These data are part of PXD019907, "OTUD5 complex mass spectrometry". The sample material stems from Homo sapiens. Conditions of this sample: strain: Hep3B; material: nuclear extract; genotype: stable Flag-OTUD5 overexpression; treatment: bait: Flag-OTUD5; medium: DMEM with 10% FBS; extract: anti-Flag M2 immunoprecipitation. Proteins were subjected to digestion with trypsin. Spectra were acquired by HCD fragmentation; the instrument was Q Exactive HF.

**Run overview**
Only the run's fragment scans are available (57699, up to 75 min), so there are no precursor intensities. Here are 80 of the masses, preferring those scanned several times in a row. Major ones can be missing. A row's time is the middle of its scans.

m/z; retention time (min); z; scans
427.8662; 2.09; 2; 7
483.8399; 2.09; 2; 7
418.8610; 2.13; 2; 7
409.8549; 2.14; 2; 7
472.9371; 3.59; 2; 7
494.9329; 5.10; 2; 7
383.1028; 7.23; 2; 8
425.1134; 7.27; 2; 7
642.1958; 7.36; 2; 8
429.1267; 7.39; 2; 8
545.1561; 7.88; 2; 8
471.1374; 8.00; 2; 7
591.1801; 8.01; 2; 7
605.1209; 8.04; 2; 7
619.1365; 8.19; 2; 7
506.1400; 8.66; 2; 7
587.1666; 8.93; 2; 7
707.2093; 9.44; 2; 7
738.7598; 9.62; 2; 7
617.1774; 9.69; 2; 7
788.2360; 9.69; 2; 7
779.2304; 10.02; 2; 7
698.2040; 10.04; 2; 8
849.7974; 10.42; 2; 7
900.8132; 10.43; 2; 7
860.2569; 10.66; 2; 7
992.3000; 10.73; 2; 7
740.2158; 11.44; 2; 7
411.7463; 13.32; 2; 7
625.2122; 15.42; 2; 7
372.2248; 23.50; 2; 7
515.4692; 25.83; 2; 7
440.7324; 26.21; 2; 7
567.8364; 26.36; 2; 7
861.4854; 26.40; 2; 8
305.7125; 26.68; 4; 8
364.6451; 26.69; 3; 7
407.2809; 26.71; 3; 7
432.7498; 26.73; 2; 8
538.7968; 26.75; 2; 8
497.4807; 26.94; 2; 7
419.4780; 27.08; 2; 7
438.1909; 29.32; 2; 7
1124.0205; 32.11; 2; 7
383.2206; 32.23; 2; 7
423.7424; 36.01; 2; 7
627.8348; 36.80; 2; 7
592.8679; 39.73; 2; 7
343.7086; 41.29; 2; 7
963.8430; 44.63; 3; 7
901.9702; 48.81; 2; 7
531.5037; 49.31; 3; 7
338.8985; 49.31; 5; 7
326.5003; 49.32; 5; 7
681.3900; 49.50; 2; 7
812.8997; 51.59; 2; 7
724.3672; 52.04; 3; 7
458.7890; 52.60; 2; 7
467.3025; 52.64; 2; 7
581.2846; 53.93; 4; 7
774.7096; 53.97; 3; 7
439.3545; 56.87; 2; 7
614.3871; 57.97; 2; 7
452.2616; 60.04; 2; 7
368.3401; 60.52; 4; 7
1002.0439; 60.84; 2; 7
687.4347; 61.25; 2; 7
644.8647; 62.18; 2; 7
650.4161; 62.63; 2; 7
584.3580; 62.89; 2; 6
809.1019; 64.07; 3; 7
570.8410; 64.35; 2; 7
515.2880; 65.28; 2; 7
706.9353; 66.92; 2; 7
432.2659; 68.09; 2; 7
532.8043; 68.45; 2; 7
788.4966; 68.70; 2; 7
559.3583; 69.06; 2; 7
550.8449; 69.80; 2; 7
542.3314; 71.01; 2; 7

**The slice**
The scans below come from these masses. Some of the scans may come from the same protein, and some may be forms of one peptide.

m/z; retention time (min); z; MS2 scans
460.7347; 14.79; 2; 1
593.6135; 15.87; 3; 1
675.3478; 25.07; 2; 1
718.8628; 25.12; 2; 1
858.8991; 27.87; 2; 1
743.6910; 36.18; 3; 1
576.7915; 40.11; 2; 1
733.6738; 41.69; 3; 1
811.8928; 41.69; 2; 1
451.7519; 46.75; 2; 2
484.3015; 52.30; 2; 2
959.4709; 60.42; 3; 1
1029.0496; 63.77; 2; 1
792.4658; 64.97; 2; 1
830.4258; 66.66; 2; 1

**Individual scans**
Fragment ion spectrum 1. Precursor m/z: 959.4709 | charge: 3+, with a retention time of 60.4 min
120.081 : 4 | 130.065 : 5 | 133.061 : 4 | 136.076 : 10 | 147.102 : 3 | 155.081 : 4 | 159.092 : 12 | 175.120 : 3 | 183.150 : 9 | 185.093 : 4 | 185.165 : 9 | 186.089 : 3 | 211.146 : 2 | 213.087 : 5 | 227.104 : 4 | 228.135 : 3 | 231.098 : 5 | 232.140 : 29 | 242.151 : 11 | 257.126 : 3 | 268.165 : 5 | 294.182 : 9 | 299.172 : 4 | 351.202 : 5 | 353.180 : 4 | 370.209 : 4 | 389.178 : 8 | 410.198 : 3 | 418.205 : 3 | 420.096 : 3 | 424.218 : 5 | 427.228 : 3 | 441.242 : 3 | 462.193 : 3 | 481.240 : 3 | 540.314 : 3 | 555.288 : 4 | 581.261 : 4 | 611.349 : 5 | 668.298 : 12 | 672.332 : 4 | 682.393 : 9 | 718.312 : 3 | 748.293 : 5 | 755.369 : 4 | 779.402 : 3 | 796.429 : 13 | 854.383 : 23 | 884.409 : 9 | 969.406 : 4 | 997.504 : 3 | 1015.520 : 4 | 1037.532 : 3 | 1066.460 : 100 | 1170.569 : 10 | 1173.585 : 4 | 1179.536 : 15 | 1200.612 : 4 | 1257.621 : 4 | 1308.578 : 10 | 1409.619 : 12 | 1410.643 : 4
Likeliest peptide: LQQGLAANPSGYGPLTELPDWSYADGR
Posterior probability: 0.99
From: Large ribosomal subunit protein mL52 (MRPL52, Q86TS9)
Assigned peaks:
ion	m/z
imm. Y	136.076
GP internal	155.081
imm. W	159.092
y1	175.120
PL-CO internal	183.150
PS internal	185.093
QG internal	186.089
PL internal	211.146
PD internal	213.087
TE internal	231.098
y2	232.140
b2	242.151
QQ internal	257.126
GPL internal	268.165
QGL internal	299.172
b3-NH3	353.180
b3	370.209
b4-NH3	410.198
y4	418.205
b4	427.228
b5	540.314
y5	581.261
b6	611.349
y6	668.298
b7	682.393
b8-NH3	779.402
b8	796.429
y7	854.383
y8	969.406
b11	1037.532
y9	1066.460
y10	1179.536
b12	1200.612
b13	1257.621
y11	1308.578
y12	1409.619

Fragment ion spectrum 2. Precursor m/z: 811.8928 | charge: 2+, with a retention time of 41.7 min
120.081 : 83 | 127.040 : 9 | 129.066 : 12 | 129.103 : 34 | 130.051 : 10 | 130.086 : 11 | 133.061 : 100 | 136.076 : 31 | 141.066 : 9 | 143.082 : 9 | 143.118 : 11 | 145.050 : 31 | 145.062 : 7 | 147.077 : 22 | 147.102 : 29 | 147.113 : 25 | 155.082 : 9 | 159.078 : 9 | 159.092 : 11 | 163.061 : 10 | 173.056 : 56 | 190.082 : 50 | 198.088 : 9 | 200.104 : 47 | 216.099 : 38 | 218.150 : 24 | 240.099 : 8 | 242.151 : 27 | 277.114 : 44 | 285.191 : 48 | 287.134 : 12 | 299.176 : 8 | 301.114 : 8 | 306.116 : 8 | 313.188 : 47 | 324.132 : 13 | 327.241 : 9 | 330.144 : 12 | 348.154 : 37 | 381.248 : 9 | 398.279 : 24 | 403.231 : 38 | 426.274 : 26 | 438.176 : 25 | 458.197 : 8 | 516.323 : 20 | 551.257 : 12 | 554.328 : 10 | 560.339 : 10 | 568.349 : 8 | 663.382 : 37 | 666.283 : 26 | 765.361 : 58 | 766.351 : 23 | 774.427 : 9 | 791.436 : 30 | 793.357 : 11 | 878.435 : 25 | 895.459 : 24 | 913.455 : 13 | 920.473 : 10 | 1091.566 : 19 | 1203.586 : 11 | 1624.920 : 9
Likeliest peptide: AAGLLGANSASFSQASGN
Posterior probability: 0.99
From: Decreased expression in renal and prostate cancer protein (DERPC, P0CG12)
Assigned peaks:
ion	m/z
imm. F	120.081
y1	133.061
b2	143.082
y2-NH3	173.056
y2	190.082
ASG-H2O internal	198.088
b3	200.104
ASG internal	216.099
AGL internal	242.151
y3	277.114
a4	285.191
SQA internal	287.134
b4	313.188
y4-H2O	330.144
y4	348.154
a5	398.279
b5	426.274
y5-H2O	458.197
b7	554.328
b11-H2O	895.459

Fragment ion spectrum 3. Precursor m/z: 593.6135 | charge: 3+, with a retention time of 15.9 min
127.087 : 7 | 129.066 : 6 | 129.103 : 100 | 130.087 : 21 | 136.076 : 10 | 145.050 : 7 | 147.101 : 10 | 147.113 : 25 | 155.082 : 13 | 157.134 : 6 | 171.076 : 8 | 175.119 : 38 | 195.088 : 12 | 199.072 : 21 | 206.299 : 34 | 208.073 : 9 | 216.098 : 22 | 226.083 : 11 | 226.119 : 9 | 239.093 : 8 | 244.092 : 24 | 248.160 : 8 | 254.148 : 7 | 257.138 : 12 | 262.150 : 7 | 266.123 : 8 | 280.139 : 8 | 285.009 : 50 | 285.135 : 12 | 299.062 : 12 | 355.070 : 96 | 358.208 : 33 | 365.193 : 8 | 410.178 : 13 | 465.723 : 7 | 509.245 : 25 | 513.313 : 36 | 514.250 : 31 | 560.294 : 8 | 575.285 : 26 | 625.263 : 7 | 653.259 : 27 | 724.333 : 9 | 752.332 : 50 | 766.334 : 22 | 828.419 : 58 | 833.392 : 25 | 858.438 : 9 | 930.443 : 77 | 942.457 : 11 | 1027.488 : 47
Likeliest peptide: NESGGHAVPPGSETHFR
Posterior probability: 0.90
From: BolA-like protein 1 (BOLA1, Q9Y3E2)
Assigned peaks:
ion	m/z
y1	175.119
a2	216.098
b2-H2O	226.083
b2	244.092
GHA internal	266.123
GHAV internal	365.193
y8^2+	465.723
y9^2+	514.250
y4	560.294
b7	653.259
a8	724.333
b8	752.332
y7	833.392
y8	930.443
y9	1027.488

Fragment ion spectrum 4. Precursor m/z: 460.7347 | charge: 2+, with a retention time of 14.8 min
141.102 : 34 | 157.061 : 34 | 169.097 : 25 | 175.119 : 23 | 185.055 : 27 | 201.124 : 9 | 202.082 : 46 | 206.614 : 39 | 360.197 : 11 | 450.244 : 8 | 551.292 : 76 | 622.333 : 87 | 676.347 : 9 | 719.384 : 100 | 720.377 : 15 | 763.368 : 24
Likeliest peptide: SNPATFQR
Posterior probability: 0.99
From: Decreased expression in renal and prostate cancer protein (DERPC, P0CG12)
Assigned peaks:
ion	m/z
PA-CO internal	141.102
PA internal	169.097
y1	175.119
b2-NH3	185.055
b2	202.082
y6^2+	360.197
y3	450.244
y4	551.292
y5	622.333
y6	719.384

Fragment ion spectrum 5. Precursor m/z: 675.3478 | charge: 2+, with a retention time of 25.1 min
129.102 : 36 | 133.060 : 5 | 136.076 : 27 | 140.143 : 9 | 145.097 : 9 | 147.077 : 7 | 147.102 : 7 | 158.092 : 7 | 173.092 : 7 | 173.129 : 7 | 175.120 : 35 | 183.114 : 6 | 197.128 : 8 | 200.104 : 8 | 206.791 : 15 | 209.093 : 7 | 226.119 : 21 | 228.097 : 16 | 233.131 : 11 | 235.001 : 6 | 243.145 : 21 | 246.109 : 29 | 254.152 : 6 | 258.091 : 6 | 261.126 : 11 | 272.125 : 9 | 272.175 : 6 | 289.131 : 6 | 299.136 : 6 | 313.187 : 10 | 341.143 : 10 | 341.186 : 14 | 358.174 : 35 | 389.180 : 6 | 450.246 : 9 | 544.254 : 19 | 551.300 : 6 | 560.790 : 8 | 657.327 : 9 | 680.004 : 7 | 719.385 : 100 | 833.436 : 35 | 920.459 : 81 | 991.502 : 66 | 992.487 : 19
Against scan 4, this peptide measures about 429.23 Da heavier. Shared peaks include that scan's y1, y3, y4 and y6.
Likeliest peptide: SGTLASNPATFQR
Posterior probability: 0.99
From: Decreased expression in renal and prostate cancer protein (DERPC, P0CG12)
Assigned peaks:
ion	m/z
AT-CO internal	145.097
y1-NH3	158.092
AT internal	173.092
y1	175.120
b3-H2O	228.097
b3	246.109
SNP internal	299.136
b4-H2O	341.186
y3	450.246
y4	551.300
y6	719.385
y7	833.436
y8	920.459
y9	991.502

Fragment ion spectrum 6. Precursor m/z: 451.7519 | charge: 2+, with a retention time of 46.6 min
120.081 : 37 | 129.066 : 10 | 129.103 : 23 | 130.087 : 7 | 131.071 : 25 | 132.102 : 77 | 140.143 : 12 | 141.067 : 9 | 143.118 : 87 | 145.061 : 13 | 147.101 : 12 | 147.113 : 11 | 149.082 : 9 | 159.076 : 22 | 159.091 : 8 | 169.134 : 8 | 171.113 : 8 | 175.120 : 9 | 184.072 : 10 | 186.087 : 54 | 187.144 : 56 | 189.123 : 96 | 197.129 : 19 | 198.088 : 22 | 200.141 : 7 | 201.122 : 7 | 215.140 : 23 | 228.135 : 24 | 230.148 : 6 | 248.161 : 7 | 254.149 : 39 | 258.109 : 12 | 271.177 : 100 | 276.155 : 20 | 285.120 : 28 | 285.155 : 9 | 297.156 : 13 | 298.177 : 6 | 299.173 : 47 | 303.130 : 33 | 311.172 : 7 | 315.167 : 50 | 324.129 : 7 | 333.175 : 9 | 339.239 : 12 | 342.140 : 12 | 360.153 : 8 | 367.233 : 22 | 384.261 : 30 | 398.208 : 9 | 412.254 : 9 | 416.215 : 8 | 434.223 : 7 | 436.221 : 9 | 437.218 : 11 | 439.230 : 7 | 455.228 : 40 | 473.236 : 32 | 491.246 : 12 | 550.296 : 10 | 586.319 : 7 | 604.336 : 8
Likeliest peptide: AGGLLGTGSGL
Posterior probability: 0.99
From: Decreased expression in renal and prostate cancer protein (DERPC, P0CG12)
Assigned peaks:
ion	m/z
b2	129.066
y1	132.102
y2-H2O	171.113
b3	186.087
y2	189.123
GGL internal	228.135
a4	271.177
y3	276.155
b4	299.173
GTGS internal	303.130
y4-H2O	315.167
y4	333.175
a5	384.261
b5	412.254
y5-H2O	416.215
y5	434.223
y6-H2O	473.236
y6	491.246
y7-H2O	586.319
y7	604.336

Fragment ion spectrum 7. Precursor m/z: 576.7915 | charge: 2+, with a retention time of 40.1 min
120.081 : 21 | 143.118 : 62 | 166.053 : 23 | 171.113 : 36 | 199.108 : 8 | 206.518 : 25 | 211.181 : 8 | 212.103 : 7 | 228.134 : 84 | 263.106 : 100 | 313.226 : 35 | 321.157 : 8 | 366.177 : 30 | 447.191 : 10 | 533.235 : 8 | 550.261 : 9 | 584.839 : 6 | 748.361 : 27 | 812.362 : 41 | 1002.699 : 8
Likeliest peptide: GIGLPGPNPSPM(ox)
Posterior probability: 0.95
Lower-ranked matches: GIGLPGPNPSP(ox)M (0.05)
The fragments leave the site open.
From: Decreased expression in renal and prostate cancer protein (DERPC, P0CG12)
Assigned peaks under the best match:
ion	m/z
a2	143.118
y1	166.053
b2	171.113
y2-CH4SO	199.108
PN internal	212.103
b3	228.134
y2	263.106
PGPN internal	366.177
y4	447.191
PGPNPS internal	550.261
y8-CH4SO	748.361
y8	812.362

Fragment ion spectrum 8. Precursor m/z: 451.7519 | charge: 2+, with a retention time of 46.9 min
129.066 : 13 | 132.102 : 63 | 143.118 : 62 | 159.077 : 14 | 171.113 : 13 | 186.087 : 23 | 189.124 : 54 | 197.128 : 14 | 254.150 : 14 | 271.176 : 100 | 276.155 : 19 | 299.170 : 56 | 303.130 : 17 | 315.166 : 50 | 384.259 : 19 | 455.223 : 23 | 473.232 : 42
Same precursor as scan 6 and at about the same time. Recurring here: that scan's b2, b3, b4, y1, y2 and y3.
Likeliest peptide: AGGLLGTGSGL
Posterior probability: 0.99
From: Decreased expression in renal and prostate cancer protein (DERPC, P0CG12)
Assigned peaks:
ion	m/z
b2	129.066
y1	132.102
GT internal	159.077
y2-H2O	171.113
b3	186.087
y2	189.124
a4	271.176
y3	276.155
b4	299.170
GTGS internal	303.130
y4-H2O	315.166
y6-H2O	473.232

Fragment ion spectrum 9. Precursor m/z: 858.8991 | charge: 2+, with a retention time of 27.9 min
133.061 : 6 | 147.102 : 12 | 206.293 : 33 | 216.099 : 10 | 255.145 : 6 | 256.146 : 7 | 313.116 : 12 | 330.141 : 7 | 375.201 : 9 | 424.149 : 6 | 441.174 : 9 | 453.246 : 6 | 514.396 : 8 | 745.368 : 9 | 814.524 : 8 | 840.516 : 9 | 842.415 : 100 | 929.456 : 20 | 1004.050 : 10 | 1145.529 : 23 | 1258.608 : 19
Likeliest peptide: ENSQLDTSPPC(cam)LGGNK
Posterior probability: 0.90
From: BolA-like protein 1 (BOLA1, Q9Y3E2)
Assigned peaks:
ion	m/z
a2	216.099
b3-H2O	313.116
NSQ internal	330.141
y4	375.201
b4-H2O	441.174
y7	745.368
y8	842.415
y9	929.456
y11	1145.529
y12	1258.608

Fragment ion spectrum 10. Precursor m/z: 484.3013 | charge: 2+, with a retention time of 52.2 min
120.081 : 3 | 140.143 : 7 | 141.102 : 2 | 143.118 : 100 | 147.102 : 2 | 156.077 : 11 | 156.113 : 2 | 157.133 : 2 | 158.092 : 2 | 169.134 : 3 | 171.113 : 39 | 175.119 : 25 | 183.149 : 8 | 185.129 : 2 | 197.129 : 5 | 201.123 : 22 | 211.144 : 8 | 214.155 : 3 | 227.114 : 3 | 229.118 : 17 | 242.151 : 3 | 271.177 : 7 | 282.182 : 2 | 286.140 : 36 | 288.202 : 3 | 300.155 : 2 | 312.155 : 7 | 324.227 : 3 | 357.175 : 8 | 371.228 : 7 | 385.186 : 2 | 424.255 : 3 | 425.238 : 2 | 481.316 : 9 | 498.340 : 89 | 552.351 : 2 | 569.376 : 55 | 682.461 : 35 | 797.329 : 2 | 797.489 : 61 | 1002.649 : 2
Likeliest peptide: GLDLAPILR
Posterior probability: 0.99
From: Decreased expression in renal and prostate cancer protein (DERPC, P0CG12)
Assigned peaks:
ion	m/z
a2	143.118
LA-CO internal	157.133
y1-NH3	158.092
b2	171.113
y1	175.119
PI-CO internal	183.149
LA internal	185.129
LD-CO internal	201.123
PI internal	211.144
LD internal	229.118
y2-NH3	271.177
LAP internal	282.182
b3	286.140
y2	288.202
DLA internal	300.155
PIL internal	324.227
y4-NH3	481.316
y4	498.340
y5-NH3	552.351
y5	569.376
y6	682.461
y7	797.489

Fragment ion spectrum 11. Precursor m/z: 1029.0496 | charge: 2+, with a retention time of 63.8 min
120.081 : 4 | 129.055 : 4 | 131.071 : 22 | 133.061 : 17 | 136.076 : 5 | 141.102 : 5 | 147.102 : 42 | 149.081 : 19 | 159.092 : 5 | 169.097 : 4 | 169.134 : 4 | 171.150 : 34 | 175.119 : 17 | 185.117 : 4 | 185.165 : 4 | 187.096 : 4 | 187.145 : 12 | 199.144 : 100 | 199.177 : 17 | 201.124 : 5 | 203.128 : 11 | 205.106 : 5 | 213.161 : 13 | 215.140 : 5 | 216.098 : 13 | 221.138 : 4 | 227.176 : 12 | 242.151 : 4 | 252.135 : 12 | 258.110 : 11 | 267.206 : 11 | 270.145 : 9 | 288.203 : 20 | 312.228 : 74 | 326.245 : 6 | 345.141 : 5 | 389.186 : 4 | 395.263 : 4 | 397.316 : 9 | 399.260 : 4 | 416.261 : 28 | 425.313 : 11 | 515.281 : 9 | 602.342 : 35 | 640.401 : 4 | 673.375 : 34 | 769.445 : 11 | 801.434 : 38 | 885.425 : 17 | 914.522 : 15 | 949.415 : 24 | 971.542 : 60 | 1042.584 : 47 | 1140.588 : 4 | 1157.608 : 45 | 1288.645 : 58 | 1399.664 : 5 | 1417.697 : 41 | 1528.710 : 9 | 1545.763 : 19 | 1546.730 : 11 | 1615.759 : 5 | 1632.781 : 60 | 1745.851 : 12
Likeliest peptide: VVLLSQEMDAGLQAWQLR
Posterior probability: 0.99
From: Large ribosomal subunit protein mL52 (MRPL52, Q86TS9)
Assigned peaks:
ion	m/z
imm. W	159.092
a2	171.150
y1	175.119
VL-CO internal	185.165
b2	199.144
LS internal	201.124
VL internal	213.161
SQ internal	216.098
LL internal	227.176
LQ internal	242.151
QE internal	258.110
y2	288.203
b3	312.228
VLL internal	326.245
SQE internal	345.141
a4	397.316
y3	416.261
b4	425.313
y4	602.342
b6	640.401
y5	673.375
b7	769.445
y6	801.434
y7	914.522
y8	971.542
y9	1042.584
y10-NH3	1140.588
y10	1157.608
y11	1288.645
y12	1417.697
y13-NH3	1528.710
y13	1545.763
y14-NH3	1615.759
y14	1632.781
y15	1745.851

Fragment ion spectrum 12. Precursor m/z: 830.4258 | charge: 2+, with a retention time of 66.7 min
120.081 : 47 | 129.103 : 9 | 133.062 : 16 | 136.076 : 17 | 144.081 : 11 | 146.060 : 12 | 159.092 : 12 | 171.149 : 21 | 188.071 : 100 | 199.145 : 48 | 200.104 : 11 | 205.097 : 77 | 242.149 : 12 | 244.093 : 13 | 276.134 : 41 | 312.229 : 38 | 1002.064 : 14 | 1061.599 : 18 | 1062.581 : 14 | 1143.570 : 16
Against scan 11, this peptide measures about 397.25 Da lighter. The peaks in common include scan 11's b2 and b3. Moved by the same mass: that scan's y4 to 205.097 (y1 here), y5 to 276.134 (y2 here).
Likeliest peptide: VVLLSQEMDAGLQAW
Posterior probability: 0.90
From: Large ribosomal subunit protein mL52 (MRPL52, Q86TS9)
Assigned peaks:
ion	m/z
imm. W	159.092
a2	171.149
b2	199.145
QA internal	200.104
y1	205.097
LQ internal	242.149
DAG internal	244.093
y2	276.134
b3	312.229
b11	1143.570

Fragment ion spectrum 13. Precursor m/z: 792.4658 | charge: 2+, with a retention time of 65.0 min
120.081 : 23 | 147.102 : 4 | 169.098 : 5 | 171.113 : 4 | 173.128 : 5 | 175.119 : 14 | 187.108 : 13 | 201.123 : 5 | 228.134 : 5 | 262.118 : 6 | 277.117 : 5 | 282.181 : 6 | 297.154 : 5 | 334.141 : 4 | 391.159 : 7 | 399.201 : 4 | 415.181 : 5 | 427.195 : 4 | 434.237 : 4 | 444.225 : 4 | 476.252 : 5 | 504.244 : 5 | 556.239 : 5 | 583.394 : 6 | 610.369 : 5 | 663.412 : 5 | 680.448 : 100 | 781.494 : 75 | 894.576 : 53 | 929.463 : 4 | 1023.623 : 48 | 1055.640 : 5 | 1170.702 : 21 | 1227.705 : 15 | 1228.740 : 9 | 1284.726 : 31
Likeliest peptide: VSLGGFEITPPVVLR
Posterior probability: 0.99
From: Nucleophosmin (NPM1, P06748)
Assigned peaks:
ion	m/z
imm. F	120.081
b2-H2O	169.098
LG internal	171.113
SL-CO internal	173.128
y1	175.119
b2	187.108
SL internal	201.123
LGG internal	228.134
GGF internal	262.118
FE internal	277.117
b3-H2O	282.181
GFE internal	334.141
y5	583.394
y6	680.448
y7	781.494
y8	894.576
y9	1023.623
y11	1227.705
y12	1284.726

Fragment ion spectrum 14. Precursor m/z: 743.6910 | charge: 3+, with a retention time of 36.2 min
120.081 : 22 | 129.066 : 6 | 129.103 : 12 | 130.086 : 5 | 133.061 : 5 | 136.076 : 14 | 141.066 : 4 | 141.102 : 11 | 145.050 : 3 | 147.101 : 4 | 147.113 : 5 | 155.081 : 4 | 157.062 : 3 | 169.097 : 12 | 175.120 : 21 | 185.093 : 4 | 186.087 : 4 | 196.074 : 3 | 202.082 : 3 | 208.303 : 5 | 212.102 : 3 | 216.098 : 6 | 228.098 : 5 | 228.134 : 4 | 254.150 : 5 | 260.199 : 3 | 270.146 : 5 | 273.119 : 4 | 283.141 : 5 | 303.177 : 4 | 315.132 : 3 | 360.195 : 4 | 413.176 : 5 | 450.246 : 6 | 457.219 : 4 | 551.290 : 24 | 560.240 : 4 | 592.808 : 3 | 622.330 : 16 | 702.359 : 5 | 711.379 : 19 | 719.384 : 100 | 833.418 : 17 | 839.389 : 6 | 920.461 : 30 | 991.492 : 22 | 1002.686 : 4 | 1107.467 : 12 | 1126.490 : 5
Relative to scan 5, this peptide measures about 879.37 Da heavier. The peaks in common include that scan's y1, y3, y4, y6, y7, y8 and y9.
Likeliest peptide: GAGSSAFSQSSGTLASNPATFQR
Posterior probability: 0.99
From: Decreased expression in renal and prostate cancer protein (DERPC, P0CG12)
Assigned peaks:
ion	m/z
imm. F	120.081
b2	129.066
PA-CO internal	141.102
PA internal	169.097
y1	175.120
b3	186.087
SN internal	202.082
NP internal	212.102
SQ internal	216.098
PAT internal	270.146
b4	273.119
NPA internal	283.141
y2	303.177
y6^2+	360.195
b6-H2O	413.176
y3	450.246
y4	551.290
b7-H2O	560.240
y5	622.330
y6-NH3	702.359
y6	719.384
y7	833.418
y8	920.461
y9	991.492
b13-H2O	1107.467

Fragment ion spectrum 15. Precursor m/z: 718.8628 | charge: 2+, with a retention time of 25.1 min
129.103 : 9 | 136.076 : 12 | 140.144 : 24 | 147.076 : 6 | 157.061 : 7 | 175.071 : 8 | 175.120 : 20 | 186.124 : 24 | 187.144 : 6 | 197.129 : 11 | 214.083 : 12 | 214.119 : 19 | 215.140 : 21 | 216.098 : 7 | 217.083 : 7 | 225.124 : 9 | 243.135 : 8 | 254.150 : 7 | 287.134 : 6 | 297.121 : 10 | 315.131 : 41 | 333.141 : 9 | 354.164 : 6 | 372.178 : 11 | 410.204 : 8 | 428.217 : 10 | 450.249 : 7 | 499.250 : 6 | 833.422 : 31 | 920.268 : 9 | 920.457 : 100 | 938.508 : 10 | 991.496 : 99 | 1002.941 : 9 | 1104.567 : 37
Against scan 5, this peptide measures about 87.03 Da heavier. Recurring here: scan 5's y1, y3, y7, y8 and y9. Moved by the same mass: scan 5's b3 to 333.141 (b4 here).
Likeliest peptide: SSGTLASNPATFQR
Posterior probability: 0.99
From: Decreased expression in renal and prostate cancer protein (DERPC, P0CG12)
Assigned peaks:
ion	m/z
a2	147.076
b2-H2O	157.061
b2	175.071
y1	175.120
TL-CO internal	187.144
TL-H2O internal	197.129
b3-H2O	214.083
TL internal	215.140
b4-H2O	315.131
b4	333.141
b5-H2O	428.217
y3	450.249
b6-H2O	499.250
y7	833.422
y8	920.457
y9	991.496
y10	1104.567

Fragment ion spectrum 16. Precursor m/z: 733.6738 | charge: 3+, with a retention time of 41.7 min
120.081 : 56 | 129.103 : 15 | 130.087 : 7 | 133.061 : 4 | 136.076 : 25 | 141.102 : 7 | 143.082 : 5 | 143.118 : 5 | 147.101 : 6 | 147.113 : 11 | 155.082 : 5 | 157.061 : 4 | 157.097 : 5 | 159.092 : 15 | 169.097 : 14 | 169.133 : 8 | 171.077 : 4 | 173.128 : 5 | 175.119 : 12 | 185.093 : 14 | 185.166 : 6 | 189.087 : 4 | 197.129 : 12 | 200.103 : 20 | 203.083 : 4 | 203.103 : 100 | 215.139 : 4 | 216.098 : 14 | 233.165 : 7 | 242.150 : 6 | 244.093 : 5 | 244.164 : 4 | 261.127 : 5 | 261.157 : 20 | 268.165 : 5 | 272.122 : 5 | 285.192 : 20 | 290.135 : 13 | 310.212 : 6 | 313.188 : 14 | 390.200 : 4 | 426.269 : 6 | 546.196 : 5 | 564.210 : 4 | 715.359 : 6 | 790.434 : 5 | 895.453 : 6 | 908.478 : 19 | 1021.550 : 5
Against scan 2, the neutral mass is about 576.23 Da heavier. The peaks in common include scan 2's b2, b3, b4 and b5.
Likeliest peptide: AAGLLGANSASFSQASGNM(ox)GTSPS
Posterior probability: 0.90
From: Decreased expression in renal and prostate cancer protein (DERPC, P0CG12)
Assigned peaks:
ion	m/z
imm. F	120.081
b2	143.082
TS-H2O internal	171.077
y2-H2O	185.093
TS internal	189.087
b3	200.103
y2	203.103
SQ internal	216.098
AGL internal	242.150
y3-H2O	272.122
a4	285.192
y3	290.135
b4	313.188
b5	426.269

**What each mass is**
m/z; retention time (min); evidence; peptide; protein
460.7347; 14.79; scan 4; SNPATFQR; DERPC
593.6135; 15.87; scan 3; NESGGHAVPPGSETHFR; BOLA1
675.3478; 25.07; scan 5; SGTLASNPATFQR; DERPC
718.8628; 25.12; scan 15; SSGTLASNPATFQR; DERPC
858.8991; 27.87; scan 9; ENSQLDTSPPC(cam)LGGNK; BOLA1
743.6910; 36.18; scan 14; GAGSSAFSQSSGTLASNPATFQR; DERPC
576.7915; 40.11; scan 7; GIGLPGPNPSPM(ox) (site uncertain); DERPC
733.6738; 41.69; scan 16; AAGLLGANSASFSQASGNM(ox)GTSPS; DERPC
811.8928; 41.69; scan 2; AAGLLGANSASFSQASGN; DERPC
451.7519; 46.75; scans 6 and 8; AGGLLGTGSGL; DERPC
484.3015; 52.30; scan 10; GLDLAPILR; DERPC
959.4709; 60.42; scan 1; LQQGLAANPSGYGPLTELPDWSYADGR; MRPL52
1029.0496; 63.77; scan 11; VVLLSQEMDAGLQAWQLR; MRPL52
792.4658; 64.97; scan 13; VSLGGFEITPPVVLR; NPM1
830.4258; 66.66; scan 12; VVLLSQEMDAGLQAW; MRPL52

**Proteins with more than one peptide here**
- Scans 1, 11 and 12: 3 peptides of Large ribosomal subunit protein mL52 (MRPL52, Q86TS9). These scans cover residues 29-55 and 77-94 of its 123 residues.
- Scans 2, 4, 5, 6, 7, 8, 10, 14, 15 and 16: 9 peptides of Decreased expression in renal and prostate cancer protein (DERPC, P0CG12). These scans cover residues 253-263, 272-304, 323-334 and 365-387 of its 524 residues.
- Scans 3 and 9: 2 peptides of BolA-like protein 1 (BOLA1, Q9Y3E2). These scans cover residues 53-69 and 116-131 of its 137 residues.